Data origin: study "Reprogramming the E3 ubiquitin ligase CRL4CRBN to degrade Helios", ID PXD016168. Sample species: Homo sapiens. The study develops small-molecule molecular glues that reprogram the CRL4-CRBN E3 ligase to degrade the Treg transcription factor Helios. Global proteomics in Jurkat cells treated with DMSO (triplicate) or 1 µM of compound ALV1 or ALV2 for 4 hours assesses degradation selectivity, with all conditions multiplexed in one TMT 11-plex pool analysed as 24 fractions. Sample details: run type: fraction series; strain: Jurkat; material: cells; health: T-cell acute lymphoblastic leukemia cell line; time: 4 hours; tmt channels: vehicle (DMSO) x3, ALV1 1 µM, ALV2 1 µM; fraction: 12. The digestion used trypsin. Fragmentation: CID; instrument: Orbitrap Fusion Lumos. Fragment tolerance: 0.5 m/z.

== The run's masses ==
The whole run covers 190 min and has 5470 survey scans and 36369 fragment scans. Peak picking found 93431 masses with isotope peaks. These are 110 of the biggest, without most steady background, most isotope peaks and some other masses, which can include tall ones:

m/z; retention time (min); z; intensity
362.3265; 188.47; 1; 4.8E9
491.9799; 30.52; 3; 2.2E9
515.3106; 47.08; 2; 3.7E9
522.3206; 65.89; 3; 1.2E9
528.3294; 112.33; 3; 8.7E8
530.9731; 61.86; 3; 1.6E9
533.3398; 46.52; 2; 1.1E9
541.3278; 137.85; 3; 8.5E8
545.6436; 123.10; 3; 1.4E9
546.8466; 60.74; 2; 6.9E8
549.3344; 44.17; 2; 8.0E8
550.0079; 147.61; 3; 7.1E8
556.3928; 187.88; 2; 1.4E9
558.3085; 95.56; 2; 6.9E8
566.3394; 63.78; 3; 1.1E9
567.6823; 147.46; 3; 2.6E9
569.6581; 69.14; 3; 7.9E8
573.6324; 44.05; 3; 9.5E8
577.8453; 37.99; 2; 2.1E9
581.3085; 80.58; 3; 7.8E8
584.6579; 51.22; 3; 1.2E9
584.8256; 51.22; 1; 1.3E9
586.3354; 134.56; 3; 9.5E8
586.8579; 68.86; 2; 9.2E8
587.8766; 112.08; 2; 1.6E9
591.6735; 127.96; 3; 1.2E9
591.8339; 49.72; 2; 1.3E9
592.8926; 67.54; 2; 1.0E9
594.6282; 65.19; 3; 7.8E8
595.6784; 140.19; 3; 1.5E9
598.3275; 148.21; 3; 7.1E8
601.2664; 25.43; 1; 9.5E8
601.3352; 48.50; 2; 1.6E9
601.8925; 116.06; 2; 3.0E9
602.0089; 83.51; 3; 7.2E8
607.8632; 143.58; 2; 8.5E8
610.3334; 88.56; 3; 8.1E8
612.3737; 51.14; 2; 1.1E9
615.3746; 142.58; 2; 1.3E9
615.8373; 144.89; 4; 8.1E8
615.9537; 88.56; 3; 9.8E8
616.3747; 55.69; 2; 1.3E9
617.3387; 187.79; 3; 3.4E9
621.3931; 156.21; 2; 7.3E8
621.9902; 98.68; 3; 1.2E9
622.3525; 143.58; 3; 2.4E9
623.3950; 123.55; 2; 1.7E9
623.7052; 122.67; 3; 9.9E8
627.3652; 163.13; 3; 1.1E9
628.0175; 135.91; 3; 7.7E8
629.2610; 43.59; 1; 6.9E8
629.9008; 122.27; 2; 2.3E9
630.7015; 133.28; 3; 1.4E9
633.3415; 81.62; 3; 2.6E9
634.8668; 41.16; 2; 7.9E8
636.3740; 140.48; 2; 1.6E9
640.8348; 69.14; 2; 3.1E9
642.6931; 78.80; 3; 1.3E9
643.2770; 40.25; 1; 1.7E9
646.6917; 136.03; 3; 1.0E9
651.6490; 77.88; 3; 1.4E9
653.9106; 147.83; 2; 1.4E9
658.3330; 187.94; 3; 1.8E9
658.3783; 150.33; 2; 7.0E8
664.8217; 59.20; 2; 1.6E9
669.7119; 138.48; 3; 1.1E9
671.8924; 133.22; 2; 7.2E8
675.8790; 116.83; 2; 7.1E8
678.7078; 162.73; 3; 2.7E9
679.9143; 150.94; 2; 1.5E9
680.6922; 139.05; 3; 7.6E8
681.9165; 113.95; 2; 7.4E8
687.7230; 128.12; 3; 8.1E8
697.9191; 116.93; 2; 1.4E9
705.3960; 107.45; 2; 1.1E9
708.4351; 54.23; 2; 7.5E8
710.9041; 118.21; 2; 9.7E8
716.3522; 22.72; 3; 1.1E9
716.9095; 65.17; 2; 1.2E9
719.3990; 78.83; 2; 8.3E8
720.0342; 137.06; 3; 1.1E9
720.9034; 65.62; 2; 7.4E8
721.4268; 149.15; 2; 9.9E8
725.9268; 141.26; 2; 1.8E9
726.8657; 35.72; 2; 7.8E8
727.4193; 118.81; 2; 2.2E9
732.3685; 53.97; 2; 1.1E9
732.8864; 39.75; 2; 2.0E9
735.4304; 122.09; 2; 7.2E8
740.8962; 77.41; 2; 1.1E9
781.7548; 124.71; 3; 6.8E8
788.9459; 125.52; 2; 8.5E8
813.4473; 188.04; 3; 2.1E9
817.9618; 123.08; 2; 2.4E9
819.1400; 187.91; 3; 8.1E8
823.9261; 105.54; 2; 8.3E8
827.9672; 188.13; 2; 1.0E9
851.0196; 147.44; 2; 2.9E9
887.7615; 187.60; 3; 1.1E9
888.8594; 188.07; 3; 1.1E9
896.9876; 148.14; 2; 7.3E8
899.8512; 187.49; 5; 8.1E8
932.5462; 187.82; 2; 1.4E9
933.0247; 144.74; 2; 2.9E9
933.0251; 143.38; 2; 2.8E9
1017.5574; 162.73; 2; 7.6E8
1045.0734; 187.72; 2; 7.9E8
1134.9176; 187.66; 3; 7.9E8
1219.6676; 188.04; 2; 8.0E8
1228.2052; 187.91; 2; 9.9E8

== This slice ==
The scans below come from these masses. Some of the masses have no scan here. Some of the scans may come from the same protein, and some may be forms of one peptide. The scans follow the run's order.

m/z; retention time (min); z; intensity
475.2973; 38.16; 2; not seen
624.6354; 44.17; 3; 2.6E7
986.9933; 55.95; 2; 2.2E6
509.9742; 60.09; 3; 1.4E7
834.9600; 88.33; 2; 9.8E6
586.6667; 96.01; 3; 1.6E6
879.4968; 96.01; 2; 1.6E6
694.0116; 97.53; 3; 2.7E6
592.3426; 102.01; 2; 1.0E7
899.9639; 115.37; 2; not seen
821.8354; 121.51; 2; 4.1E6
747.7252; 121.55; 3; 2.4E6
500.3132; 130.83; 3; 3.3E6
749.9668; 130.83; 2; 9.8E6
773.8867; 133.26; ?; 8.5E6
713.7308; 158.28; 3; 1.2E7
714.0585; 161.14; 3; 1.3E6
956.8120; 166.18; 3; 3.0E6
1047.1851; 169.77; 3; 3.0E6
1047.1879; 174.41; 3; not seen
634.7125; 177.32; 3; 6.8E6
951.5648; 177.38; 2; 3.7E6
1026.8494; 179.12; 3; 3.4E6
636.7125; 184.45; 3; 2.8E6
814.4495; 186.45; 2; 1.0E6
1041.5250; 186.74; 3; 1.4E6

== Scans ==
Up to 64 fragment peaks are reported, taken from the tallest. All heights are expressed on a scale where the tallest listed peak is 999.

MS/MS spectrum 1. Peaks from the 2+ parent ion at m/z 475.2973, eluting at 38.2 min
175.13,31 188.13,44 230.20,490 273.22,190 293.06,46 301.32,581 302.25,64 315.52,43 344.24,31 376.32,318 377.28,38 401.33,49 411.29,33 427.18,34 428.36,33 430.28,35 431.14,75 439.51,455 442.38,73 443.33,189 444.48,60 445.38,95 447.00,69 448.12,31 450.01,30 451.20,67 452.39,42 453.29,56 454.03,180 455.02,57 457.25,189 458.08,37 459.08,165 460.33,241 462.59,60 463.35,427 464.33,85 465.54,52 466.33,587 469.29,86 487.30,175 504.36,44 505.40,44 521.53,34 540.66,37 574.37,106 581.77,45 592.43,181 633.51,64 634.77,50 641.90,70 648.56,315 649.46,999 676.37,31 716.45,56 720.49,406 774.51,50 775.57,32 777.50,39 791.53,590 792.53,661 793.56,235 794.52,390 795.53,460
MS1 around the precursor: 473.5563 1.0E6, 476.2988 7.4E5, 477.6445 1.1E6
Proposed sequence: not identified

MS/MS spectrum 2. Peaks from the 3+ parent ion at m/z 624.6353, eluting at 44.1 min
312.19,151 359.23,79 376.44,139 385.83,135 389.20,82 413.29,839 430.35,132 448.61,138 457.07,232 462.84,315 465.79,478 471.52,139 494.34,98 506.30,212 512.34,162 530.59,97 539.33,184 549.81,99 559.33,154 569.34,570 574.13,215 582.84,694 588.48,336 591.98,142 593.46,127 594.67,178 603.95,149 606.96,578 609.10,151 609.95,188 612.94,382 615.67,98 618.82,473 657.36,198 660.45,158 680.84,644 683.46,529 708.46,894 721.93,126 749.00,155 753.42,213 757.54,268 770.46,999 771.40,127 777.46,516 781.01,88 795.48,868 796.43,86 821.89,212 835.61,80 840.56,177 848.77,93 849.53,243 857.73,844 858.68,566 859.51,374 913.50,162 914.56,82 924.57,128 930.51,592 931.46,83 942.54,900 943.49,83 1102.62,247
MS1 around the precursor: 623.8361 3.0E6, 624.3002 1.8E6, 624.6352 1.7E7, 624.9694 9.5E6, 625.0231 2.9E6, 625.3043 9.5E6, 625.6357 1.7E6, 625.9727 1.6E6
Proposed sequence: [TMT6plex]-VTYDSFC[Carbamidomethyl]SNGVTHR [99%]
Source protein: Integrin beta-2 (ITGB2, P05107)
Marked peaks:
312.19,151[y2] 359.23,79[?] 376.44,139[?] 385.83,135[y7++] 389.20,82[?] 413.29,839[y3] 430.35,132[b2] 448.61,138[?] 457.07,232[?] 462.84,315[?] 465.79,478[y8++] 471.52,139[?] 494.34,98[y4-H2O] 506.30,212[?] 512.34,162[y4] 530.59,97[?] 539.33,184[y9++] 549.81,99[?] 559.33,154[?] 569.34,570[y5] 574.13,215[?] 582.84,694[y10++] 588.48,336[?] 591.98,142[?] 593.46,127[b3] 594.67,178[?] 603.95,149[?] 606.96,578[?] 609.10,151[?] 609.95,188[?] 612.94,382[?] 615.67,98[?] 618.82,473[parent-H2O+++] 657.36,198[?] 660.45,158[?] 680.84,644[b10++] 683.46,529[y6] 708.46,894[b4] 721.93,126[?] 749.00,155[?] 753.42,213[y7-NH3] 757.54,268[?] 770.46,999[y7] 771.40,127[y7 isotope] 777.46,516[b5-H2O] 781.01,88[b12++] 795.48,868[b5] 796.43,86[b5 isotope] 821.89,212[?] 835.61,80[?] 840.56,177[b13-H2O++] 848.77,93[?] 849.53,243[b13++] 857.73,844[?] 858.68,566[?] 859.51,374[?] 913.50,162[y8-NH3] 914.56,82[?] 924.57,128[b6-H2O] 930.51,592[y8] 931.46,83[y8 isotope] 942.54,900[b6] 943.49,83[b6 isotope] 1102.62,247[b7]

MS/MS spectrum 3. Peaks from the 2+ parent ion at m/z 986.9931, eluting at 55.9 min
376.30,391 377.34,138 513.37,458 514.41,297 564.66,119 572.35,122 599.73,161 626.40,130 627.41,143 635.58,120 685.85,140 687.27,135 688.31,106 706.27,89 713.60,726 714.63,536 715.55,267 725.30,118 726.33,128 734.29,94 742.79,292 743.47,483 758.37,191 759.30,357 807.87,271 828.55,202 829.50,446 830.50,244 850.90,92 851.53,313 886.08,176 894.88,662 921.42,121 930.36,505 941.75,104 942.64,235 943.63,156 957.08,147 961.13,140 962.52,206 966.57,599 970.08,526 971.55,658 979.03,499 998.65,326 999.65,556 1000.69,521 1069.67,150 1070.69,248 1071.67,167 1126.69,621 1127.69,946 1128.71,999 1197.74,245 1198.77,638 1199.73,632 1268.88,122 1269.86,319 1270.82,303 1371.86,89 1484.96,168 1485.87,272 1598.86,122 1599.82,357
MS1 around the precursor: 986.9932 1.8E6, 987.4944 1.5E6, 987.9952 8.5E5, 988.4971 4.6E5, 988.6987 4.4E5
Proposed sequence: unassigned

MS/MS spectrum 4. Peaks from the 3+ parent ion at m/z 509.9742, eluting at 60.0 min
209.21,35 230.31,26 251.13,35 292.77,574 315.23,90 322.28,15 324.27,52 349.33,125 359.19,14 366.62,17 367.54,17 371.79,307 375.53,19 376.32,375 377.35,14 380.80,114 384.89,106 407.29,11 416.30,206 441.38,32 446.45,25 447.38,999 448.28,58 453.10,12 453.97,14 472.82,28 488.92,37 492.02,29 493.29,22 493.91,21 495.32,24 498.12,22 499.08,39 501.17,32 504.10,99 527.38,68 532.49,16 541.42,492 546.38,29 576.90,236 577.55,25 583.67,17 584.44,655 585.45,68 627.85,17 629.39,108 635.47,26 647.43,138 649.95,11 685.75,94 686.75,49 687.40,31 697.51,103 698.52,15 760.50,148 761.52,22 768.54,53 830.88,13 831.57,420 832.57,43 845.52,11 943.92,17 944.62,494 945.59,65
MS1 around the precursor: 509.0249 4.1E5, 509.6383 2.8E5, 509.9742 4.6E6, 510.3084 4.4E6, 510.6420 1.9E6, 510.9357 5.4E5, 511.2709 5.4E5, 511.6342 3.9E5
Proposed sequence: [TMT6plex]-GC[Carbamidomethyl]VTIAIHAK[TMT6plex] [99%]
Source protein: UPF0235 protein C15orf40 (C15orf40, Q8WUR7)
Marked peaks:
209.21,35[?] 230.31,26[?] 251.13,35[?] 292.77,574[y3++] 315.23,90[?] 322.28,15[?] 324.27,52[?] 349.33,125[y4++] 359.19,14[?] 366.62,17[?] 367.54,17[?] 371.79,307[b5-H2O++] 375.53,19[?] 376.32,375[y1] 377.35,14[y1 isotope] 380.80,114[b5++] 384.89,106[y5++] 407.29,11[?] 416.30,206[b6++] 441.38,32[y6++] 446.45,25[?] 447.38,999[y2] 448.28,58[y2 isotope] 453.10,12[?] 453.97,14[?] 472.82,28[b7++] 488.92,37[?] 492.02,29[y7++] 493.29,22[?] 493.91,21[?] 495.32,24[?] 498.12,22[?] 499.08,39[?] 501.17,32[?] 504.10,99[parent-H2O+++] 527.38,68[?] 532.49,16[?] 541.42,492[y8++ or b8++] 546.38,29[b3] 576.90,236[b9++] 577.55,25[?] 583.67,17[?] 584.44,655[y3] 585.45,68[y3 isotope] 627.85,17[?] 629.39,108[b4-H2O] 635.47,26[?] 647.43,138[b4] 649.95,11[?] 685.75,94[?] 686.75,49[?] 687.40,31[?] 697.51,103[y4] 698.52,15[y4 isotope] 760.50,148[b5] 761.52,22[b5 isotope] 768.54,53[y5] 830.88,13[?] 831.57,420[b6] 832.57,43[b6 isotope] 845.52,11[?] 943.92,17[?] 944.62,494[b7] 945.59,65[b7 isotope]

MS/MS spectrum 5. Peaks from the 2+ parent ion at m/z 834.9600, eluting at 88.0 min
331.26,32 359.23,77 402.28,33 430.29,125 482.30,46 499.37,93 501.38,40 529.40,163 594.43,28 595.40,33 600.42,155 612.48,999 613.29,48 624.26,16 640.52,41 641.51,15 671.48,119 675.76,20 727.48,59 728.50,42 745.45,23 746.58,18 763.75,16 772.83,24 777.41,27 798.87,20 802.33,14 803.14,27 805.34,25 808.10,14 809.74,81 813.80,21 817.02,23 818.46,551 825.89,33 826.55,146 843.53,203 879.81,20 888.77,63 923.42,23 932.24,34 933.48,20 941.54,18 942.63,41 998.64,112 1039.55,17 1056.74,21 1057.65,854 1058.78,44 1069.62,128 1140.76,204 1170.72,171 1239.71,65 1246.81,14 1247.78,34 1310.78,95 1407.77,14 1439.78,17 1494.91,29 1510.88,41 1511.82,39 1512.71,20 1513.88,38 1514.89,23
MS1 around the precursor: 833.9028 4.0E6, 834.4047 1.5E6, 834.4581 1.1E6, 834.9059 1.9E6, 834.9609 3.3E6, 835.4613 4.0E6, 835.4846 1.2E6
Proposed sequence: [TMT6plex]-EAVAAGDVDLPQVR [99%]
Source protein: Carbohydrate deacetylase (YDJC, A8MPS7)
Marked peaks:
331.26,32[a1] 359.23,77[b1] 402.28,33[?] 430.29,125[b2] 482.30,46[y4-NH3] 499.37,93[y4] 501.38,40[a3] 529.40,163[b3] 594.43,28[y5-H2O] 595.40,33[y5-NH3] 600.42,155[b4] 612.48,999[y5] 613.29,48[y5 isotope] 624.26,16[?] 640.52,41[?] 641.51,15[?] 671.48,119[b5] 675.76,20[?] 727.48,59[y6] 728.50,42[b6] 745.45,23[?] 746.58,18[?] 763.75,16[?] 772.83,24[?] 777.41,27[?] 798.87,20[?] 802.33,14[?] 803.14,27[?] 805.34,25[?] 808.10,14[?] 809.74,81[?] 813.80,21[?] 817.02,23[?] 818.46,551[?] 825.89,33[?] 826.55,146[y7] 843.53,203[b7] 879.81,20[?] 888.77,63[?] 923.42,23[?] 932.24,34[?] 933.48,20[?] 941.54,18[?] 942.63,41[b8] 998.64,112[y9] 1039.55,17[b9-H2O] 1056.74,21[?] 1057.65,854[b9] 1058.78,44[b9 isotope] 1069.62,128[y10] 1140.76,204[y11] 1170.72,171[b10] 1239.71,65[?] 1246.81,14[?] 1247.78,34[?] 1310.78,95[y13] 1407.77,14[?] 1439.78,17[?] 1494.91,29[b13] 1510.88,41[?] 1511.82,39[?] 1512.71,20[?] 1513.88,38[?] 1514.89,23[?]

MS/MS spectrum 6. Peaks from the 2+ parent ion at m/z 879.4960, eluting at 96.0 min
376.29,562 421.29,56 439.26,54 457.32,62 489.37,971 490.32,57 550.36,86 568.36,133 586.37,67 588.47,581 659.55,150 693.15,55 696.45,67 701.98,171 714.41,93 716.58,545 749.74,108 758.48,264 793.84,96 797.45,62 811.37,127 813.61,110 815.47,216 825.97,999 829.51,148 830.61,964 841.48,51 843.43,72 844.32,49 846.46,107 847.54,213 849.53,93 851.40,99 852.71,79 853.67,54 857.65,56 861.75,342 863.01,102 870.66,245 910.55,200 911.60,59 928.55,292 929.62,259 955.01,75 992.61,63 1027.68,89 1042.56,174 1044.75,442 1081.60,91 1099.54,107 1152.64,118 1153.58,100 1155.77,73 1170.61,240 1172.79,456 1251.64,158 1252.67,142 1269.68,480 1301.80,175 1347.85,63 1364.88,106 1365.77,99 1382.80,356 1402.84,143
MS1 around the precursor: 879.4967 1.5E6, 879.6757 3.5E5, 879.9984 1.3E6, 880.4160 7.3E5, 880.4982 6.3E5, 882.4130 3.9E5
Proposed sequence: EILTEQDVNGAVLK[TMT6plex] [99%]
Source protein: Sterile alpha motif domain-containing protein 9 (SAMD9, Q5K651)
Marked peaks:
376.29,562[y1] 421.29,56[?] 439.26,54[b4-H2O] 457.32,62[b4] 489.37,971[y2] 490.32,57[y2 isotope] 550.36,86[?] 568.36,133[b5-H2O] 586.37,67[b5] 588.47,581[y3] 659.55,150[y4] 693.15,55[y11-H2O++] 696.45,67[b6-H2O] 701.98,171[y11++] 714.41,93[b6] 716.58,545[y5] 749.74,108[?] 758.48,264[y12++] 793.84,96[?] 797.45,62[?] 811.37,127[b7-H2O] 813.61,110[y6-NH3] 815.47,216[?] 825.97,999[?] 829.51,148[b7] 830.61,964[y6] 841.48,51[?] 843.43,72[?] 844.32,49[?] 846.46,107[?] 847.54,213[?] 849.53,93[?] 851.40,99[?] 852.71,79[?] 853.67,54[?] 857.65,56[?] 861.75,342[?] 863.01,102[?] 870.66,245[parent-H2O++] 910.55,200[b8-H2O] 911.60,59[?] 928.55,292[b8] 929.62,259[y7] 955.01,75[?] 992.61,63[?] 1027.68,89[y8-NH3] 1042.56,174[b9] 1044.75,442[y8] 1081.60,91[b10-H2O] 1099.54,107[b10] 1152.64,118[b11-H2O] 1153.58,100[?] 1155.77,73[y9-NH3] 1170.61,240[b11] 1172.79,456[y9] 1251.64,158[b12-H2O] 1252.67,142[?] 1269.68,480[b12] 1301.80,175[y10] 1347.85,63[?] 1364.88,106[?] 1365.77,99[?] 1382.80,356[b13] 1402.84,143[y11]

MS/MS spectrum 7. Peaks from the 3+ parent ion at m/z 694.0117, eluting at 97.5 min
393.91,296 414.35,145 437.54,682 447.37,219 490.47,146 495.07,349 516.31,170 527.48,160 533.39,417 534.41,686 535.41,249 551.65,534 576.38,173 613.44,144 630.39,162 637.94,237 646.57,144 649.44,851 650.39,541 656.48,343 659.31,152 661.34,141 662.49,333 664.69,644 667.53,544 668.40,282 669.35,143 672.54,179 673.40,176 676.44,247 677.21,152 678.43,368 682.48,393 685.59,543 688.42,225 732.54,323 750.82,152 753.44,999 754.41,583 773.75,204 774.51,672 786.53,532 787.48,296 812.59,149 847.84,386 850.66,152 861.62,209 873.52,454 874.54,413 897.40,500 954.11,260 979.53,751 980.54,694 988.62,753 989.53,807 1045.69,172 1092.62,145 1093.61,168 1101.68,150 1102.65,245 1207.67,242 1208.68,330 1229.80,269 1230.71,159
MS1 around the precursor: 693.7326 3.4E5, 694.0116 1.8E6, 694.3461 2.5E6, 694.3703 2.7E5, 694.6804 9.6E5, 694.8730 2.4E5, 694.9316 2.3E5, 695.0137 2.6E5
Proposed sequence: [TMT6plex]-ESSYGPEIDSHDFVLR [99%]
Source protein: CMP-N-acetylneuraminate-beta-galactosamide-alpha-2,3-sialyltransferase 1 (ST3GAL1, Q11201)
Marked peaks:
393.91,296[y6++] 414.35,145[?] 437.54,682[?] 447.37,219[?] 490.47,146[b7++] 495.07,349[y8++] 516.31,170[?] 527.48,160[?] 533.39,417[b3] 534.41,686[y4] 535.41,249[y4 isotope] 551.65,534[y9++] 576.38,173[?] 613.44,144[?] 630.39,162[?] 637.94,237[?] 646.57,144[?] 649.44,851[y5] 650.39,541[?] 656.48,343[?] 659.31,152[?] 661.34,141[?] 662.49,333[?] 664.69,644[y11++] 667.53,544[?] 668.40,282[?] 669.35,143[?] 672.54,179[?] 673.40,176[?] 676.44,247[?] 677.21,152[?] 678.43,368[b4-H2O] 682.48,393[?] 685.59,543[?] 688.42,225[parent-H2O+++] 732.54,323[?] 750.82,152[?] 753.44,999[b5] 754.41,583[b5 isotope] 773.75,204[?] 774.51,672[?] 786.53,532[y6] 787.48,296[y6 isotope] 812.59,149[?] 847.84,386[b13++] 850.66,152[?] 861.62,209[y15++] 873.52,454[y7] 874.54,413[?] 897.40,500[b14++] 954.11,260[?] 979.53,751[b7] 980.54,694[?] 988.62,753[y8] 989.53,807[?] 1045.69,172[?] 1092.62,145[b8] 1093.61,168[?] 1101.68,150[y9] 1102.65,245[?] 1207.67,242[b9] 1208.68,330[?] 1229.80,269[?] 1230.71,159[?]

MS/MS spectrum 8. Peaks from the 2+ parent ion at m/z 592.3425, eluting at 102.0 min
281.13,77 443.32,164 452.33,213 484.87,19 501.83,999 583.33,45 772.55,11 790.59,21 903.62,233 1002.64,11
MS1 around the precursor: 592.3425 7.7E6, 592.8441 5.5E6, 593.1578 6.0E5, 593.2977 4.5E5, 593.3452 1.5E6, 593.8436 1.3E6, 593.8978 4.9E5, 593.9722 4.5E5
Proposed sequence: [TMT6plex]-TVTSATIVY [90%]
Source protein: Regulator of nonsense transcripts 1 (UPF1, Q92900)
Marked peaks:
281.13,77[y2] 443.32,164[?] 452.33,213[?] 484.87,19[?] 501.83,999[?] 583.33,45[parent-H2O++] 772.55,11[b6-H2O] 790.59,21[b6] 903.62,233[b7] 1002.64,11[b8]

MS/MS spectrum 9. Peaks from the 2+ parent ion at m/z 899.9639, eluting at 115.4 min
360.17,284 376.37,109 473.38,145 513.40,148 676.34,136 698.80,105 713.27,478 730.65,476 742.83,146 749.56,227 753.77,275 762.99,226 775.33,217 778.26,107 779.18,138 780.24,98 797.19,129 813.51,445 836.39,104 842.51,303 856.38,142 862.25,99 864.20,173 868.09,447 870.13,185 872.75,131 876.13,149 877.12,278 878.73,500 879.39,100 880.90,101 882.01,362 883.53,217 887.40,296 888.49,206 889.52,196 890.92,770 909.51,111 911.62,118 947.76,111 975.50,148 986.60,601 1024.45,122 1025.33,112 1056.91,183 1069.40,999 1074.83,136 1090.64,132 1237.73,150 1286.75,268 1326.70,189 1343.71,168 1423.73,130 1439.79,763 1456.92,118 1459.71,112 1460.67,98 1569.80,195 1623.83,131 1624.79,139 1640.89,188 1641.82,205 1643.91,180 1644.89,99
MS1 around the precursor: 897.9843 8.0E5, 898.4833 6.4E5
Proposed sequence: [TMT6plex]-PGEYVLSVYSDGQR [99%]
Source protein: Tyrosine-protein kinase Fer (FER, P16591)
Marked peaks:
360.17,284[y3] 376.37,109[?] 473.38,145[?] 513.40,148[b3] 676.34,136[b4] 698.80,105[?] 713.27,478[?] 730.65,476[?] 742.83,146[?] 749.56,227[?] 753.77,275[?] 762.99,226[?] 775.33,217[b5] 778.26,107[?] 779.18,138[?] 780.24,98[?] 797.19,129[?] 813.51,445[?] 836.39,104[?] 842.51,303[?] 856.38,142[?] 862.25,99[?] 864.20,173[?] 868.09,447[?] 870.13,185[?] 872.75,131[?] 876.13,149[?] 877.12,278[?] 878.73,500[?] 879.39,100[?] 880.90,101[?] 882.01,362[?] 883.53,217[?] 887.40,296[?] 888.49,206[?] 889.52,196[?] 890.92,770[parent-H2O++] 909.51,111[?] 911.62,118[y8] 947.76,111[?] 975.50,148[b7] 986.60,601[?] 1024.45,122[y9] 1025.33,112[?] 1056.91,183[?] 1069.40,999[?] 1074.83,136[?] 1090.64,132[?] 1237.73,150[b9] 1286.75,268[y11] 1326.70,189[?] 1343.71,168[?] 1423.73,130[?] 1439.79,763[b11] 1456.92,118[?] 1459.71,112[?] 1460.67,98[?] 1569.80,195[?] 1623.83,131[?] 1624.79,139[?] 1640.89,188[?] 1641.82,205[?] 1643.91,180[?] 1644.89,99[?]

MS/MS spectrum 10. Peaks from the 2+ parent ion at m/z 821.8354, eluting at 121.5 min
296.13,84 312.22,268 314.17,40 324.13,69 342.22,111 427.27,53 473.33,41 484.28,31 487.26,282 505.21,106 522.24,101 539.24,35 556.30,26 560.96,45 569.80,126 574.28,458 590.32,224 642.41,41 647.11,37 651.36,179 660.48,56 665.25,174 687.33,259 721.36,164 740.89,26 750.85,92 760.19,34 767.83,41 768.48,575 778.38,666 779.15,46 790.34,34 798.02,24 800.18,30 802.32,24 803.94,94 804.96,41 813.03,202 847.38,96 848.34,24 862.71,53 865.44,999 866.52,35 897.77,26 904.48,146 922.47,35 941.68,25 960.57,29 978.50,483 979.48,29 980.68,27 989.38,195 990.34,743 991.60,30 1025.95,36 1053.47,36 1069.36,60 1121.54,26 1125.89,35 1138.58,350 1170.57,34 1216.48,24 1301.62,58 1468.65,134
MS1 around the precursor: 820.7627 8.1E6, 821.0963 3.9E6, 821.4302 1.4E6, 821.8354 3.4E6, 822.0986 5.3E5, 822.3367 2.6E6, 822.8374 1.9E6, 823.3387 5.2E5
Proposed sequence: not identified

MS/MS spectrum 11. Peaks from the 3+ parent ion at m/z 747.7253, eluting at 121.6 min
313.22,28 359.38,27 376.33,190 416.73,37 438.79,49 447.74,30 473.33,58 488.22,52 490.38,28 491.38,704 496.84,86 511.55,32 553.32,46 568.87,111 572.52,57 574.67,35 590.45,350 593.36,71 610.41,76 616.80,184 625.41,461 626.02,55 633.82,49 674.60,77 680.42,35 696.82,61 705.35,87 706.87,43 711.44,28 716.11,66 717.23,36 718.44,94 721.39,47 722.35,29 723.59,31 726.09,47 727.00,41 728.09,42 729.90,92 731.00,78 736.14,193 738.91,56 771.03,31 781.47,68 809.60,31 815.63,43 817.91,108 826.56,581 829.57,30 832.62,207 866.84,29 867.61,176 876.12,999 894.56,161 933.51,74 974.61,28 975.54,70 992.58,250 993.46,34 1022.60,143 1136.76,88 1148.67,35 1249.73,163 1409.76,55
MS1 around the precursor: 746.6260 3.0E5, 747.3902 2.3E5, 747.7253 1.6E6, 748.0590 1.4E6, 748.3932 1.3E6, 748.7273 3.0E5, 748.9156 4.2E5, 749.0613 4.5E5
Proposed sequence: [TMT6plex]-EYASTLQNLC[Carbamidomethyl]NQVDK[TMT6plex] [99%]
Source protein: Tyrosine-protein kinase Fer (FER, P16591)
Marked peaks:
313.22,28[?] 359.38,27[?] 376.33,190[y1] 416.73,37[?] 438.79,49[?] 447.74,30[?] 473.33,58[y2-H2O] 488.22,52[?] 490.38,28[?] 491.38,704[y2] 496.84,86[y6++] 511.55,32[?] 553.32,46[y7++] 568.87,111[b8++] 572.52,57[y3-H2O] 574.67,35[?] 590.45,350[y3] 593.36,71[b3] 610.41,76[y8++] 616.80,184[?] 625.41,461[b9++] 626.02,55[?] 633.82,49[?] 674.60,77[y9++] 680.42,35[b4] 696.82,61[?] 705.35,87[b10++] 706.87,43[?] 711.44,28[?] 716.11,66[?] 717.23,36[?] 718.44,94[y4] 721.39,47[?] 722.35,29[?] 723.59,31[?] 726.09,47[?] 727.00,41[?] 728.09,42[?] 729.90,92[?] 731.00,78[?] 736.14,193[?] 738.91,56[?] 771.03,31[?] 781.47,68[?] 809.60,31[?] 815.63,43[?] 817.91,108[?] 826.56,581[b12++] 829.57,30[?] 832.62,207[y5] 866.84,29[?] 867.61,176[?] 876.12,999[b13++] 894.56,161[b6] 933.51,74[?] 974.61,28[y6-H2O] 975.54,70[y6-NH3] 992.58,250[y6] 993.46,34[y6 isotope] 1022.60,143[b7] 1136.76,88[b8] 1148.67,35[?] 1249.73,163[b9] 1409.76,55[b10]

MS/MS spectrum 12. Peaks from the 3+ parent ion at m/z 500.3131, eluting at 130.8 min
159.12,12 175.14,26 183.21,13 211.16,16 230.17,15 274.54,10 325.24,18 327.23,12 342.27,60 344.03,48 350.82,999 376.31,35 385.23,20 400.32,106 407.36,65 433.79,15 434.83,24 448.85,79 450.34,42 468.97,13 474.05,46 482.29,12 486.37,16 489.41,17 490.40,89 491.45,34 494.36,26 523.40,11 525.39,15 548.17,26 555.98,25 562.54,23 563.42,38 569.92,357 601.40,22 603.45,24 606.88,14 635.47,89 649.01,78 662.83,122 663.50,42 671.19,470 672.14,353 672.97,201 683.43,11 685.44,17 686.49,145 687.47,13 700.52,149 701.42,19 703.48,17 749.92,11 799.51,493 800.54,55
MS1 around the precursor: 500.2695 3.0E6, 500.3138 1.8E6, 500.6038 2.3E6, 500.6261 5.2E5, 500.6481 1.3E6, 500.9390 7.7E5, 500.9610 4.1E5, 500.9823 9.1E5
Proposed sequence: [TMT6plex]-EDIVIPLNK[TMT6plex] [99%]
Source protein: Isoform 2 of Uncharacterized protein C9orf85 (C9orf85, Q96MD7-1)
Marked peaks:
159.12,12[?] 175.14,26[?] 183.21,13[?] 211.16,16[?] 230.17,15[?] 274.54,10[?] 325.24,18[?] 327.23,12[?] 342.27,60[?] 344.03,48[?] 350.82,999[y4++] 376.31,35[y1] 385.23,20[?] 400.32,106[b5++] 407.36,65[y5++] 433.79,15[?] 434.83,24[?] 448.85,79[b6++] 450.34,42[?] 468.97,13[?] 474.05,46[?] 482.29,12[?] 486.37,16[?] 489.41,17[?] 490.40,89[y2] 491.45,34[y2 isotope] 494.36,26[?] 523.40,11[?] 525.39,15[?] 548.17,26[?] 555.98,25[?] 562.54,23[?] 563.42,38[?] 569.92,357[?] 601.40,22[?] 603.45,24[y3] 606.88,14[?] 635.47,89[?] 649.01,78[?] 662.83,122[?] 663.50,42[?] 671.19,470[?] 672.14,353[?] 672.97,201[?] 683.43,11[?] 685.44,17[?] 686.49,145[b4] 687.47,13[b4 isotope] 700.52,149[y4] 701.42,19[y4 isotope] 703.48,17[?] 749.92,11[?] 799.51,493[b5] 800.54,55[b5 isotope]

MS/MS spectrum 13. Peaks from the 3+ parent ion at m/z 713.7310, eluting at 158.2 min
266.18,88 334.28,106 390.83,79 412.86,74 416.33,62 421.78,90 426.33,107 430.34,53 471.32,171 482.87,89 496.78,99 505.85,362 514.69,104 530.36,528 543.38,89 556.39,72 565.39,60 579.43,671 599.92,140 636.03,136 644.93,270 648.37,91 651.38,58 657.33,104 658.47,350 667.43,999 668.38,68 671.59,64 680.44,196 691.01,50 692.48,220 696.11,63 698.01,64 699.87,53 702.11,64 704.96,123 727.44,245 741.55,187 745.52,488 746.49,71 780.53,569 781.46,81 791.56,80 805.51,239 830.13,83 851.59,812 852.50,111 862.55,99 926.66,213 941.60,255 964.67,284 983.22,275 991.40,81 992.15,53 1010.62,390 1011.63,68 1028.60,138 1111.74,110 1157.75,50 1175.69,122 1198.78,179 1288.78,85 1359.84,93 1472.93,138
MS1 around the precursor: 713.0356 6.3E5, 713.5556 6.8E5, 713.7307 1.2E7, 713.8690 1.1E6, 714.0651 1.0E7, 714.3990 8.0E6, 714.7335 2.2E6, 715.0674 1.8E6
Proposed sequence: [TMT6plex]-EAIDSPVSFLALHNQIR [99%]
Source protein: Regulator of nonsense transcripts 1 (UPF1, Q92900)
Marked peaks:
266.18,88[?] 334.28,106[y5++] 390.83,79[y6++] 412.86,74[?] 416.33,62[y3] 421.78,90[b6++] 426.33,107[y7++] 430.34,53[b2] 471.32,171[b7++] 482.87,89[y8++] 496.78,99[?] 505.85,362[b8-H2O++] 514.69,104[?] 530.36,528[y4] 543.38,89[b3] 556.39,72[y9++] 565.39,60[?] 579.43,671[b9-H2O++] 599.92,140[y10++] 636.03,136[b10-H2O++] 644.93,270[b10++] 648.37,91[?] 651.38,58[?] 657.33,104[?] 658.47,350[b4] 667.43,999[y5] 668.38,68[y5 isotope] 671.59,64[b11-H2O++] 680.44,196[b11++] 691.01,50[?] 692.48,220[?] 696.11,63[?] 698.01,64[y12++] 699.87,53[?] 702.11,64[?] 704.96,123[?] 727.44,245[b5-H2O] 741.55,187[y13++] 745.52,488[b5] 746.49,71[b5 isotope] 780.53,569[y6] 781.46,81[y6 isotope] 791.56,80[?] 805.51,239[b13++] 830.13,83[?] 851.59,812[y7] 852.50,111[y7 isotope] 862.55,99[b14++] 926.66,213[b15++] 941.60,255[b7] 964.67,284[y8] 983.22,275[b16++] 991.40,81[?] 992.15,53[?] 1010.62,390[b8-H2O] 1011.63,68[b8-H2O isotope] 1028.60,138[b8] 1111.74,110[y9] 1157.75,50[b9-H2O] 1175.69,122[b9] 1198.78,179[y10] 1288.78,85[b10] 1359.84,93[b11] 1472.93,138[b12]

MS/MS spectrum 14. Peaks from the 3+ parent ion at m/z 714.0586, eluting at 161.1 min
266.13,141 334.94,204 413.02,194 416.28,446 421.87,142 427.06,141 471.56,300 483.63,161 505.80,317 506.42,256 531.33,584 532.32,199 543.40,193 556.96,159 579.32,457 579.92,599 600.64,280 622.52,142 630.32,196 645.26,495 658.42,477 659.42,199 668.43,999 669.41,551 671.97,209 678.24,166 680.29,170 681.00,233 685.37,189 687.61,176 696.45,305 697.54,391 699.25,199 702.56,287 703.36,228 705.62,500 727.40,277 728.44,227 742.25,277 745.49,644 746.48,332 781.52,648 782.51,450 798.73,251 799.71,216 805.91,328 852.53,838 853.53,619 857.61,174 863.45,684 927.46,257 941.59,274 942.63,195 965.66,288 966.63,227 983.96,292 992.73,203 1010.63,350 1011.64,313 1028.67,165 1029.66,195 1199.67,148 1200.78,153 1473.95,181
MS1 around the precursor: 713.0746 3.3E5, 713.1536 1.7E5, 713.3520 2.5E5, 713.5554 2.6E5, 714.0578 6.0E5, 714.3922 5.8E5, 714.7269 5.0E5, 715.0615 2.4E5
Against scan 13, this peptide measures about 0.98 Da heavier. Recurring here: that scan's b5, b6++, b7, b8, b10++, b11++, b13++ and y3.
Proposed sequence: [TMT6plex]-EAIDSPVSFLALHN[Deamidated]QIR [98%]
Source protein: Regulator of nonsense transcripts 1 (UPF1, Q92900)
Marked peaks:
266.13,141[y4++] 334.94,204[y5++] 413.02,194[?] 416.28,446[y3] 421.87,142[b6++] 427.06,141[y7++] 471.56,300[?] 483.63,161[y8++] 505.80,317[b8-H2O++] 506.42,256[?] 531.33,584[y4] 532.32,199[y4 isotope] 543.40,193[b3] 556.96,159[y9++] 579.32,457[b9-H2O++] 579.92,599[?] 600.64,280[y10++] 622.52,142[?] 630.32,196[?] 645.26,495[b10++] 658.42,477[b4] 659.42,199[b4 isotope] 668.43,999[y5] 669.41,551[y5 isotope] 671.97,209[?] 678.24,166[?] 680.29,170[b11++] 681.00,233[?] 685.37,189[?] 687.61,176[?] 696.45,305[?] 697.54,391[?] 699.25,199[?] 702.56,287[?] 703.36,228[?] 705.62,500[?] 727.40,277[b5-H2O] 728.44,227[?] 742.25,277[y13++] 745.49,644[b5] 746.48,332[b5 isotope] 781.52,648[y6] 782.51,450[?] 798.73,251[?] 799.71,216[?] 805.91,328[b13++] 852.53,838[y7] 853.53,619[?] 857.61,174[?] 863.45,684[b14++] 927.46,257[b15++] 941.59,274[b7] 942.63,195[b7 isotope] 965.66,288[y8] 966.63,227[y8 isotope] 983.96,292[b16++] 992.73,203[?] 1010.63,350[b8-H2O] 1011.64,313[?] 1028.67,165[b8] 1029.66,195[?] 1199.67,148[y10] 1200.78,153[?] 1473.95,181[?]

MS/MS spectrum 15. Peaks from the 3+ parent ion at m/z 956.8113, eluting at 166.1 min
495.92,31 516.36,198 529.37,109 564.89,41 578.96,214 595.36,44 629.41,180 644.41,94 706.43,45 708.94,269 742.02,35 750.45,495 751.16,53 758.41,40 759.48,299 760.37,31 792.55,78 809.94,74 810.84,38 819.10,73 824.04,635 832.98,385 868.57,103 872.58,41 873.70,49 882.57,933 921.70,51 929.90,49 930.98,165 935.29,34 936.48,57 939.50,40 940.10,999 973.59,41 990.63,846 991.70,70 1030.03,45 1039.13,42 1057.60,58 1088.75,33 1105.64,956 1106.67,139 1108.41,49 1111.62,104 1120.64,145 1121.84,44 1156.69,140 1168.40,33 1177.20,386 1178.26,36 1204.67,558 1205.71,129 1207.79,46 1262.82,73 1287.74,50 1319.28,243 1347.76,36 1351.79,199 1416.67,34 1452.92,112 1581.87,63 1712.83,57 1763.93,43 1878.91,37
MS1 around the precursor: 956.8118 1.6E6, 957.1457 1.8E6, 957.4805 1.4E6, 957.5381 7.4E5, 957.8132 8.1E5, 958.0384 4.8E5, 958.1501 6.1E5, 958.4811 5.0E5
Proposed sequence: [TMT6plex]-EHVYNGQVMETFVDPTYIGNIGR [99%]
Source protein: Histone-lysine N-methyltransferase SETMAR (SETMAR, Q53H47)
Marked peaks:
495.92,31[y9++] 516.36,198[y5] 529.37,109[b7++] 564.89,41[?] 578.96,214[b8++] 595.36,44[b3] 629.41,180[y6] 644.41,94[b9++] 706.43,45[?] 708.94,269[b10++] 742.02,35[?] 750.45,495[b11-H2O++] 751.16,53[?] 758.41,40[b4] 759.48,299[b11++] 760.37,31[?] 792.55,78[y7] 809.94,74[?] 810.84,38[?] 819.10,73[?] 824.04,635[b12-H2O++] 832.98,385[b12++] 868.57,103[?] 872.58,41[b5] 873.70,49[b13-H2O++] 882.57,933[b13++] 921.70,51[?] 929.90,49[?] 930.98,165[b14-H2O++] 935.29,34[?] 936.48,57[?] 939.50,40[?] 940.10,999[b14++] 973.59,41[y9-NH3] 990.63,846[y9] 991.70,70[y9 isotope] 1030.03,45[b16-H2O++] 1039.13,42[b16++] 1057.60,58[b7] 1088.75,33[?] 1105.64,956[y10] 1106.67,139[y10 isotope] 1108.41,49[?] 1111.62,104[b17-H2O++] 1120.64,145[b17++] 1121.84,44[?] 1156.69,140[b8] 1168.40,33[?] 1177.20,386[b18++] 1178.26,36[?] 1204.67,558[y11] 1205.71,129[?] 1207.79,46[?] 1262.82,73[b20++] 1287.74,50[b9] 1319.28,243[b21++] 1347.76,36[b22++] 1351.79,199[y12] 1416.67,34[b10] 1452.92,112[y13] 1581.87,63[y14] 1712.83,57[y15] 1763.93,43[b13] 1878.91,37[b14]

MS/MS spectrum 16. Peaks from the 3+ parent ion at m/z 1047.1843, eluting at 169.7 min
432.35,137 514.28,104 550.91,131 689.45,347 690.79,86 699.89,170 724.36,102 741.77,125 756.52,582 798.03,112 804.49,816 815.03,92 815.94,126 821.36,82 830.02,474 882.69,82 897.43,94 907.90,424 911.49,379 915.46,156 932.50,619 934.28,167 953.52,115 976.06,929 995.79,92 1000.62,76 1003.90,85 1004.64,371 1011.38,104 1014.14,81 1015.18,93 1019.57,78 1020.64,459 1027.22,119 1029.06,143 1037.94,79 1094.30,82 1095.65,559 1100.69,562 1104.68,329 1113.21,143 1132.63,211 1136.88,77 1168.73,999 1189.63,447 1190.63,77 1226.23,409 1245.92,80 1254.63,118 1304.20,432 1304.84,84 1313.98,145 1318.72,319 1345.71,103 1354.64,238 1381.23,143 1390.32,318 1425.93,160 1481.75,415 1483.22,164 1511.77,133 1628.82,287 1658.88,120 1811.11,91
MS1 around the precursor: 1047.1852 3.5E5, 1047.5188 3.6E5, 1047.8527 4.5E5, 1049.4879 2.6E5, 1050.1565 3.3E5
Proposed sequence: [TMT6plex]-M[Oxidation]HPALSAFPSNIFYEGSLQN[Deamidated]GVTAADR [98%]
Source protein: Regulator of nonsense transcripts 1 (UPF1, Q92900)
Marked peaks:
432.35,137[y4] 514.28,104[b2] 550.91,131[b8++] 689.45,347[y7] 690.79,86[?] 699.89,170[b11++] 724.36,102[?] 741.77,125[y14++] 756.52,582[b12++] 798.03,112[?] 804.49,816[y8] 815.03,92[y15++] 815.94,126[?] 821.36,82[?] 830.02,474[b13++] 882.69,82[?] 897.43,94[?] 907.90,424[?] 911.49,379[b14++] 915.46,156[y9-NH3] 932.50,619[y9] 934.28,167[?] 953.52,115[b7] 976.06,929[b15++] 995.79,92[b16-H2O++] 1000.62,76[?] 1003.90,85[?] 1004.64,371[b16++] 1011.38,104[?] 1014.14,81[?] 1015.18,93[?] 1019.57,78[?] 1020.64,459[y19++] 1027.22,119[?] 1029.06,143[?] 1037.94,79[?] 1094.30,82[y20++] 1095.65,559[b18-H2O++] 1100.69,562[b8] 1104.68,329[b18++] 1113.21,143[?] 1132.63,211[y11] 1136.88,77[?] 1168.73,999[b19++] 1189.63,447[y12] 1190.63,77[y12 isotope] 1226.23,409[b20++] 1245.92,80[?] 1254.63,118[b21++] 1304.20,432[b22++] 1304.84,84[?] 1313.98,145[y25++] 1318.72,319[y13] 1345.71,103[b23-H2O++] 1354.64,238[b23++] 1381.23,143[b24-H2O++] 1390.32,318[b24++] 1425.93,160[b25++] 1481.75,415[y14] 1483.22,164[b26++] 1511.77,133[b12] 1628.82,287[y15] 1658.88,120[b13] 1811.11,91[?]

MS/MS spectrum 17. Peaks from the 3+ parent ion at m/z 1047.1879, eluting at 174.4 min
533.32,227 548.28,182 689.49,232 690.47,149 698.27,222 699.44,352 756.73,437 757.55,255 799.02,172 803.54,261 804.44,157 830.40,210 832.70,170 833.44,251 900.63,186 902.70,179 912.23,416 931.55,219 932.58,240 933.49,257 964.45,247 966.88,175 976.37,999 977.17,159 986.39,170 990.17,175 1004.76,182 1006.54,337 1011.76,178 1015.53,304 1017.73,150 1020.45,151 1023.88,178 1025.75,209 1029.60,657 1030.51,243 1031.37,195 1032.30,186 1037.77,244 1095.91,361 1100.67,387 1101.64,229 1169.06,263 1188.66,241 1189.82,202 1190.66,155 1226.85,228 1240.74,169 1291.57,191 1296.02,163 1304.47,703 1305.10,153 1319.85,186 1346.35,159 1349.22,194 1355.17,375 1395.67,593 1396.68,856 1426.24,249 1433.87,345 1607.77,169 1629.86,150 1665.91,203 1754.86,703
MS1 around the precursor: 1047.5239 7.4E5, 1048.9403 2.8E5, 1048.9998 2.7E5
Same precursor as scan 16, but 5 min later. A modification may sit on another residue here, which would move the fragments between the two sites. The peaks in common include scan 16's b8, b13++, b15++, b19++, b22++, y7 and y19++.
Proposed sequence: [TMT6plex]-M[Oxidation]HPALSAFPSN[Deamidated]IFYEGSLQNGVTAADR [65%]
Source protein: Regulator of nonsense transcripts 1 (UPF1, Q92900), if the peptide is right
Marked peaks:
533.32,227[y5] 548.28,182[?] 689.49,232[y7] 690.47,149[?] 698.27,222[?] 699.44,352[?] 756.73,437[?] 757.55,255[?] 799.02,172[?] 803.54,261[y8] 804.44,157[y8 isotope] 830.40,210[b13++] 832.70,170[?] 833.44,251[?] 900.63,186[?] 902.70,179[?] 912.23,416[b14++] 931.55,219[y9] 932.58,240[?] 933.49,257[?] 964.45,247[?] 966.88,175[?] 976.37,999[b15++] 977.17,159[?] 986.39,170[?] 990.17,175[?] 1004.76,182[?] 1006.54,337[?] 1011.76,178[y19-H2O++] 1015.53,304[?] 1017.73,150[?] 1020.45,151[y19++] 1023.88,178[?] 1025.75,209[?] 1029.60,657[?] 1030.51,243[?] 1031.37,195[?] 1032.30,186[?] 1037.77,244[?] 1095.91,361[?] 1100.67,387[b8] 1101.64,229[b8 isotope] 1169.06,263[b19++] 1188.66,241[y12] 1189.82,202[y12 isotope] 1190.66,155[?] 1226.85,228[?] 1240.74,169[?] 1291.57,191[?] 1296.02,163[?] 1304.47,703[b22++] 1305.10,153[?] 1319.85,186[?] 1346.35,159[?] 1349.22,194[?] 1355.17,375[?] 1395.67,593[?] 1396.68,856[?] 1426.24,249[?] 1433.87,345[?] 1607.77,169[?] 1629.86,150[?] 1665.91,203[?] 1754.86,703[?]

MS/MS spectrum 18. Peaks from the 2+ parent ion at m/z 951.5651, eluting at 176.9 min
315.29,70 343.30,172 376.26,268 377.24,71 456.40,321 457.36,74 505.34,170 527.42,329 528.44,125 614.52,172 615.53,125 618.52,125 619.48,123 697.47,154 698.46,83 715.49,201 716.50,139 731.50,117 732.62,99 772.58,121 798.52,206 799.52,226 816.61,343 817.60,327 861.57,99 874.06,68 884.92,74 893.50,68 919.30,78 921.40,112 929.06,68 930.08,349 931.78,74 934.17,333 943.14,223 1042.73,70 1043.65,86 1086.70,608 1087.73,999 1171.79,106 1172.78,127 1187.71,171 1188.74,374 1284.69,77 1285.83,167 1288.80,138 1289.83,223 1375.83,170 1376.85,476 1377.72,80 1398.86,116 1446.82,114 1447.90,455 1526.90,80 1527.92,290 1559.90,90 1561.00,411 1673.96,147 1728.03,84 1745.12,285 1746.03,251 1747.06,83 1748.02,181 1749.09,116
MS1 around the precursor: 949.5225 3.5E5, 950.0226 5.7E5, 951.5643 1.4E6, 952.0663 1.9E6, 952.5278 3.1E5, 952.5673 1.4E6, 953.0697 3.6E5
Proposed sequence: [TMT6plex]-LLASTTPEEILEK[TMT6plex] [99%]
Source protein: UPF0235 protein C15orf40 (C15orf40, Q8WUR7)
Marked peaks:
315.29,70[a1] 343.30,172[b1] 376.26,268[y1] 377.24,71[y1 isotope] 456.40,321[b2] 457.36,74[b2 isotope] 505.34,170[y2] 527.42,329[b3] 528.44,125[b3 isotope] 614.52,172[b4] 615.53,125[?] 618.52,125[y3] 619.48,123[?] 697.47,154[b5-H2O] 698.46,83[b5-H2O isotope] 715.49,201[b5] 716.50,139[?] 731.50,117[y4] 732.62,99[?] 772.58,121[?] 798.52,206[b6-H2O] 799.52,226[?] 816.61,343[b6] 817.60,327[?] 861.57,99[?] 874.06,68[?] 884.92,74[?] 893.50,68[?] 919.30,78[?] 921.40,112[?] 929.06,68[?] 930.08,349[?] 931.78,74[?] 934.17,333[?] 943.14,223[?] 1042.73,70[b8] 1043.65,86[?] 1086.70,608[y7] 1087.73,999[?] 1171.79,106[b9] 1172.78,127[?] 1187.71,171[y8] 1188.74,374[?] 1284.69,77[b10] 1285.83,167[?] 1288.80,138[y9] 1289.83,223[?] 1375.83,170[y10] 1376.85,476[?] 1377.72,80[?] 1398.86,116[?] 1446.82,114[y11] 1447.90,455[?] 1526.90,80[b12] 1527.92,290[?] 1559.90,90[y12] 1561.00,411[?] 1673.96,147[?] 1728.03,84[?] 1745.12,285[?] 1746.03,251[?] 1747.06,83[?] 1748.02,181[?] 1749.09,116[?]

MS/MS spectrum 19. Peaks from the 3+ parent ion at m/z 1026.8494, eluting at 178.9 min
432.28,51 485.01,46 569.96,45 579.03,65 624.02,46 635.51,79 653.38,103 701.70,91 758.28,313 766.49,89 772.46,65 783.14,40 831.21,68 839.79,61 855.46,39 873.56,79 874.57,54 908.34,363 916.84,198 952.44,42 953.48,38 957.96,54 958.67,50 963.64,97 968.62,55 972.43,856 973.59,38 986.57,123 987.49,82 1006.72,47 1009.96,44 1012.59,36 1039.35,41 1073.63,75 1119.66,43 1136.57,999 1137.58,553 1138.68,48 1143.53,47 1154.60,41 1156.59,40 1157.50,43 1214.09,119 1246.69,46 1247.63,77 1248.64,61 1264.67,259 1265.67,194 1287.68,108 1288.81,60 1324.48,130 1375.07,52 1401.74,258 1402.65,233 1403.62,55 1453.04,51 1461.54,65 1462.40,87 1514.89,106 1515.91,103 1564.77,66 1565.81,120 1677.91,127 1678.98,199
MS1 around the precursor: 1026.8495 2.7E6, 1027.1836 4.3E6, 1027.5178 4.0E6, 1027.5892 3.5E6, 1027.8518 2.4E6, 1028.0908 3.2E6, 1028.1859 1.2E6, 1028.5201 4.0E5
Proposed sequence: [TMT6plex]-TTPNETISTLNLYHQPSWIFC[Carbamidomethyl]NGR [99%]
Source protein: Sterile alpha motif domain-containing protein 9 (SAMD9, Q5K651)
Marked peaks:
432.28,51[b2] 485.01,46[?] 569.96,45[?] 579.03,65[?] 624.02,46[?] 635.51,79[?] 653.38,103[y5] 701.70,91[y11++ or b11++] 758.28,313[b12++] 766.49,89[y6] 772.46,65[b5] 783.14,40[y12++] 831.21,68[?] 839.79,61[?] 855.46,39[b6-H2O] 873.56,79[b6] 874.57,54[b6 isotope] 908.34,363[b14++] 916.84,198[y23+++] 952.44,42[y7] 953.48,38[?] 957.96,54[?] 958.67,50[?] 963.64,97[?] 968.62,55[b7-H2O] 972.43,856[b15++] 973.59,38[?] 986.57,123[b7] 987.49,82[b7 isotope] 1006.72,47[?] 1009.96,44[?] 1012.59,36[?] 1039.35,41[?] 1073.63,75[b8] 1119.66,43[y9-NH3] 1136.57,999[y9] 1137.58,553[y9 isotope] 1138.68,48[?] 1143.53,47[?] 1154.60,41[?] 1156.59,40[b9-H2O] 1157.50,43[?] 1214.09,119[b19++] 1246.69,46[y10-H2O] 1247.63,77[y10-NH3] 1248.64,61[y10-NH3 isotope] 1264.67,259[y10] 1265.67,194[y10 isotope] 1287.68,108[?] 1288.81,60[?] 1324.48,130[y22++] 1375.07,52[?] 1401.74,258[y11] 1402.65,233[y11 isotope] 1403.62,55[?] 1453.04,51[?] 1461.54,65[?] 1462.40,87[?] 1514.89,106[b12] 1515.91,103[b12 isotope] 1564.77,66[y12] 1565.81,120[?] 1677.91,127[b13 or y13] 1678.98,199[?]

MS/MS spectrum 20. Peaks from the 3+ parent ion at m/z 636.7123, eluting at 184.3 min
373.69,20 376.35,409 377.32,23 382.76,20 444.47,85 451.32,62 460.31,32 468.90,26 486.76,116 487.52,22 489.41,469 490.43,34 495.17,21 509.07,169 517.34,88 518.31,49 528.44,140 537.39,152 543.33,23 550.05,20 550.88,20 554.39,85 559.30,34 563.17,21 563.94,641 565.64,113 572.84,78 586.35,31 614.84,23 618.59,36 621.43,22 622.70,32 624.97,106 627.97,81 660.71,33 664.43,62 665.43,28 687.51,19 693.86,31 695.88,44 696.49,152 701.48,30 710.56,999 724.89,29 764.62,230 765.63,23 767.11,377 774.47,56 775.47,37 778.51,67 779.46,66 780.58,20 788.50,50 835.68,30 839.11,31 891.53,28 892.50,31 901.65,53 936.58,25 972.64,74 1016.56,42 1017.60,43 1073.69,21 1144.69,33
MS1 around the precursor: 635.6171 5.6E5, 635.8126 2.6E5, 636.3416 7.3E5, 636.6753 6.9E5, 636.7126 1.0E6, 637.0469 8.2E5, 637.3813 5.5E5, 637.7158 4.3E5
Proposed sequence: [TMT6plex]-STEQILATAQFLK[TMT6plex] [99%]
Source protein: Zinc finger and BTB domain-containing protein 24 (ZBTB24, O43167)
Marked peaks:
373.69,20[?] 376.35,409[y1] 377.32,23[y1 isotope] 382.76,20[?] 444.47,85[?] 451.32,62[b6++] 460.31,32[?] 468.90,26[y6++] 486.76,116[b7++] 487.52,22[?] 489.41,469[y2] 490.43,34[y2 isotope] 495.17,21[?] 509.07,169[?] 517.34,88[?] 518.31,49[?] 528.44,140[b8-H2O++] 537.39,152[b8++] 543.33,23[?] 550.05,20[?] 550.88,20[?] 554.39,85[?] 559.30,34[?] 563.17,21[?] 563.94,641[b9-H2O++] 565.64,113[?] 572.84,78[?] 586.35,31[?] 614.84,23[?] 618.59,36[?] 621.43,22[?] 622.70,32[?] 624.97,106[?] 627.97,81[b10-H2O++] 660.71,33[?] 664.43,62[?] 665.43,28[?] 687.51,19[?] 693.86,31[?] 695.88,44[?] 696.49,152[?] 701.48,30[?] 710.56,999[b11++] 724.89,29[?] 764.62,230[y4] 765.63,23[y4 isotope] 767.11,377[b12++] 774.47,56[?] 775.47,37[?] 778.51,67[?] 779.46,66[?] 780.58,20[?] 788.50,50[b5] 835.68,30[y5] 839.11,31[?] 891.53,28[?] 892.50,31[?] 901.65,53[b6] 936.58,25[y6] 972.64,74[b7] 1016.56,42[?] 1017.60,43[?] 1073.69,21[b8] 1144.69,33[b9]

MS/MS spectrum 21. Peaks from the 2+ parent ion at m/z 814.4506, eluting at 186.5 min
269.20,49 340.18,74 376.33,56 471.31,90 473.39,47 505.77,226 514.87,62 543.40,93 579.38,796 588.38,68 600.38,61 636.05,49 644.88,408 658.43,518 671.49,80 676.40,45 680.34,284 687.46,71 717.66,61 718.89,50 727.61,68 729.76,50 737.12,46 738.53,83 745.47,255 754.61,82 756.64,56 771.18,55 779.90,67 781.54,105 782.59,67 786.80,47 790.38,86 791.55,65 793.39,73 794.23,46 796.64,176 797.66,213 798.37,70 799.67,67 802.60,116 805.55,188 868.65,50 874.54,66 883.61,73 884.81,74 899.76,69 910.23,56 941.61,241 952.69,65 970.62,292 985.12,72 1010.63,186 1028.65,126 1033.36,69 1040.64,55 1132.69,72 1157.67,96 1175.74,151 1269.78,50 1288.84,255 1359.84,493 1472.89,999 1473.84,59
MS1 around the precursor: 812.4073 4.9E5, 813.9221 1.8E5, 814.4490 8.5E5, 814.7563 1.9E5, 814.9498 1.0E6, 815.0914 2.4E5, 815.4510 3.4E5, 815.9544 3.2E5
Relative to scan 13, the neutral mass is about 511.28 Da lighter. The peaks in common include that scan's b4, b5, b7, b8, b9, b10, b11 and b12. Moved by the same mass: that scan's y6 to 269.20 (y2 here), y7 to 340.18 (y3 here), y9 to 600.38 (y5 here), y10 to 687.46 (y6 here).
Proposed sequence: [TMT6plex]-EAIDSPVSFLALH [99%]
Source protein: Regulator of nonsense transcripts 1 (UPF1, Q92900)
Marked peaks:
269.20,49[y2] 340.18,74[y3] 376.33,56[?] 471.31,90[?] 473.39,47[?] 505.77,226[?] 514.87,62[?] 543.40,93[b3] 579.38,796[?] 588.38,68[?] 600.38,61[y5] 636.05,49[?] 644.88,408[?] 658.43,518[b4] 671.49,80[?] 676.40,45[?] 680.34,284[?] 687.46,71[y6] 717.66,61[?] 718.89,50[?] 727.61,68[b5-H2O] 729.76,50[?] 737.12,46[?] 738.53,83[?] 745.47,255[b5] 754.61,82[?] 756.64,56[?] 771.18,55[?] 779.90,67[?] 781.54,105[?] 782.59,67[?] 786.80,47[?] 790.38,86[?] 791.55,65[?] 793.39,73[?] 794.23,46[?] 796.64,176[?] 797.66,213[?] 798.37,70[?] 799.67,67[?] 802.60,116[?] 805.55,188[parent-H2O++] 868.65,50[?] 874.54,66[?] 883.61,73[y8] 884.81,74[?] 899.76,69[?] 910.23,56[?] 941.61,241[b7] 952.69,65[y9-H2O] 970.62,292[y9] 985.12,72[?] 1010.63,186[b8-H2O] 1028.65,126[b8] 1033.36,69[?] 1040.64,55[?] 1132.69,72[?] 1157.67,96[b9-H2O] 1175.74,151[b9] 1269.78,50[y12] 1288.84,255[b10] 1359.84,493[b11] 1472.89,999[b12] 1473.84,59[b12 isotope]

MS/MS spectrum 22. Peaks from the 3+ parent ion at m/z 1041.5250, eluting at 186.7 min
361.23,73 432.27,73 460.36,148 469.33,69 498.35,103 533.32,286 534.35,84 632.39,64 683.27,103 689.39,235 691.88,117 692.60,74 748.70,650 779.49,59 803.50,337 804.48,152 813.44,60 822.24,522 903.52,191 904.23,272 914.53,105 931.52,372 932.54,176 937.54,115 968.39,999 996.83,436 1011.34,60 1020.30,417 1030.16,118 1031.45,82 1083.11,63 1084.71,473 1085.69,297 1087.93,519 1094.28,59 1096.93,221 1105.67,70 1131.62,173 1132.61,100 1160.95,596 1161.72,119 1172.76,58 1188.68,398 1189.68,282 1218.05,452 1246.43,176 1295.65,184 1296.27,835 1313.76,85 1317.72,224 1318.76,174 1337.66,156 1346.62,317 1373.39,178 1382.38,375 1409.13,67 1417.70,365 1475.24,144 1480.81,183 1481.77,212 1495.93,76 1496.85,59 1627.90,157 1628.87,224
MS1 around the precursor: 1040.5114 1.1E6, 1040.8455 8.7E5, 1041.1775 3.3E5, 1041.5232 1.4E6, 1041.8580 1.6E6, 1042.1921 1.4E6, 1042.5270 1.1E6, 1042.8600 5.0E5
Against scan 16, the neutral mass is about 16.98 Da lighter. Recurring here: scan 16's y4, y7 and y19++. Shifted by that mass, divided by the ion's charge: scan 16's b11++ to 691.88, b20++ to 1218.05, b21++ to 1246.43, b22++ to 1295.65, b23++ to 1346.62.
Proposed sequence: [TMT6plex]-MHPALSAFPSNIFYEGSLQNGVTAADR [99%]
Source protein: Regulator of nonsense transcripts 1 (UPF1, Q92900)
Marked peaks:
361.23,73[?] 432.27,73[y4] 460.36,148[?] 469.33,69[b7++] 498.35,103[b2] 533.32,286[y5] 534.35,84[y5 isotope] 632.39,64[y6] 683.27,103[?] 689.39,235[y7] 691.88,117[b11++] 692.60,74[?] 748.70,650[b12++] 779.49,59[b5] 803.50,337[y8] 804.48,152[y8 isotope] 813.44,60[?] 822.24,522[b13++] 903.52,191[b14++] 904.23,272[?] 914.53,105[y9-NH3] 931.52,372[y9] 932.54,176[y9 isotope] 937.54,115[b7] 968.39,999[b15++] 996.83,436[b16++] 1011.34,60[?] 1020.30,417[y19++] 1030.16,118[?] 1031.45,82[?] 1083.11,63[?] 1084.71,473[b8] 1085.69,297[b8 isotope] 1087.93,519[?] 1094.28,59[?] 1096.93,221[b18++] 1105.67,70[?] 1131.62,173[y11] 1132.61,100[y11 isotope] 1160.95,596[b19++] 1161.72,119[?] 1172.76,58[y22++] 1188.68,398[y12] 1189.68,282[y12 isotope] 1218.05,452[b20++] 1246.43,176[b21++] 1295.65,184[b22++] 1296.27,835[?] 1313.76,85[?] 1317.72,224[y13] 1318.76,174[y13 isotope] 1337.66,156[?] 1346.62,317[b23++] 1373.39,178[?] 1382.38,375[?] 1409.13,67[?] 1417.70,365[b25++] 1475.24,144[?] 1480.81,183[y14] 1481.77,212[?] 1495.93,76[b12] 1496.85,59[b12 isotope] 1627.90,157[y15] 1628.87,224[?]

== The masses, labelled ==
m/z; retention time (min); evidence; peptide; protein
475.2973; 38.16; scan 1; unknown; -
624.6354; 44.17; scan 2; [TMT6plex]-VTYDSFC[Carbamidomethyl]SNGVTHR; ITGB2
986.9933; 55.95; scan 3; unknown; -
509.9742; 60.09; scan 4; [TMT6plex]-GC[Carbamidomethyl]VTIAIHAK[TMT6plex]; C15orf40
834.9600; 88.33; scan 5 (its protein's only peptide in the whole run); [TMT6plex]-EAVAAGDVDLPQVR; YDJC (rests on one peptide)
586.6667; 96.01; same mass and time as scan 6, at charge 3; EILTEQDVNGAVLK[TMT6plex]; SAMD9
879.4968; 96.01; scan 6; EILTEQDVNGAVLK[TMT6plex]; SAMD9
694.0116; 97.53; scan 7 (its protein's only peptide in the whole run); [TMT6plex]-ESSYGPEIDSHDFVLR; ST3GAL1 (rests on one peptide)
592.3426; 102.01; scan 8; [TMT6plex]-TVTSATIVY; UPF1
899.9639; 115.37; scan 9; [TMT6plex]-PGEYVLSVYSDGQR; FER
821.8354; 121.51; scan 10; unknown; -
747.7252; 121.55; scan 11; [TMT6plex]-EYASTLQNLC[Carbamidomethyl]NQVDK[TMT6plex]; FER
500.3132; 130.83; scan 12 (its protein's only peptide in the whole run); [TMT6plex]-EDIVIPLNK[TMT6plex]; C9orf85 (rests on one peptide)
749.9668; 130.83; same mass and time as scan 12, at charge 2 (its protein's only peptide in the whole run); [TMT6plex]-EDIVIPLNK[TMT6plex]; C9orf85 (rests on one peptide)
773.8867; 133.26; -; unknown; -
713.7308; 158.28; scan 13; [TMT6plex]-EAIDSPVSFLALHNQIR; UPF1
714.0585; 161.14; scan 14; [TMT6plex]-EAIDSPVSFLALHN[Deamidated]QIR; UPF1
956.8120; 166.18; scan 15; [TMT6plex]-EHVYNGQVMETFVDPTYIGNIGR; SETMAR
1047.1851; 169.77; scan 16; [TMT6plex]-M[Oxidation]HPALSAFPSNIFYEGSLQN[Deamidated]GVTAADR; UPF1
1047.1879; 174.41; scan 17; [TMT6plex]-M[Oxidation]HPALSAFPSN[Deamidated]IFYEGSLQNGVTAADR (uncertain); UPF1, if the peptide is right
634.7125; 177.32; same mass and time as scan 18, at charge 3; [TMT6plex]-LLASTTPEEILEK[TMT6plex]; C15orf40
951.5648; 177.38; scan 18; [TMT6plex]-LLASTTPEEILEK[TMT6plex]; C15orf40
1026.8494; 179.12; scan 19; [TMT6plex]-TTPNETISTLNLYHQPSWIFC[Carbamidomethyl]NGR; SAMD9
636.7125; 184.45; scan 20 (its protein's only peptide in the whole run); [TMT6plex]-STEQILATAQFLK[TMT6plex]; ZBTB24 (rests on one peptide)
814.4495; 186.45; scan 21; [TMT6plex]-EAIDSPVSFLALH; UPF1
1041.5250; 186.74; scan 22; [TMT6plex]-MHPALSAFPSNIFYEGSLQNGVTAADR; UPF1

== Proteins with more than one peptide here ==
- Scans 4 and 18: 2 peptides of UPF0235 protein C15orf40 (C15orf40, Q8WUR7). These scans cover residues 61-70 and 133-145 of its 153 residues.
- Scans 6 and 19: 2 peptides of Sterile alpha motif domain-containing protein 9 (SAMD9, Q5K651). These scans cover residues 34-47 and 474-497 of its 1589 residues.
- Scans 8, 13, 14, 16, 21 and 22: 4 peptides of Regulator of nonsense transcripts 1 (UPF1, Q92900). These scans cover residues 510-518, 561-577 and 715-741 of its 1129 residues. Scan 17 may belong here too.
- Scans 9 and 11: 2 peptides of Tyrosine-protein kinase Fer (FER, P16591). These scans cover residues 41-55 and 489-502 of its 822 residues.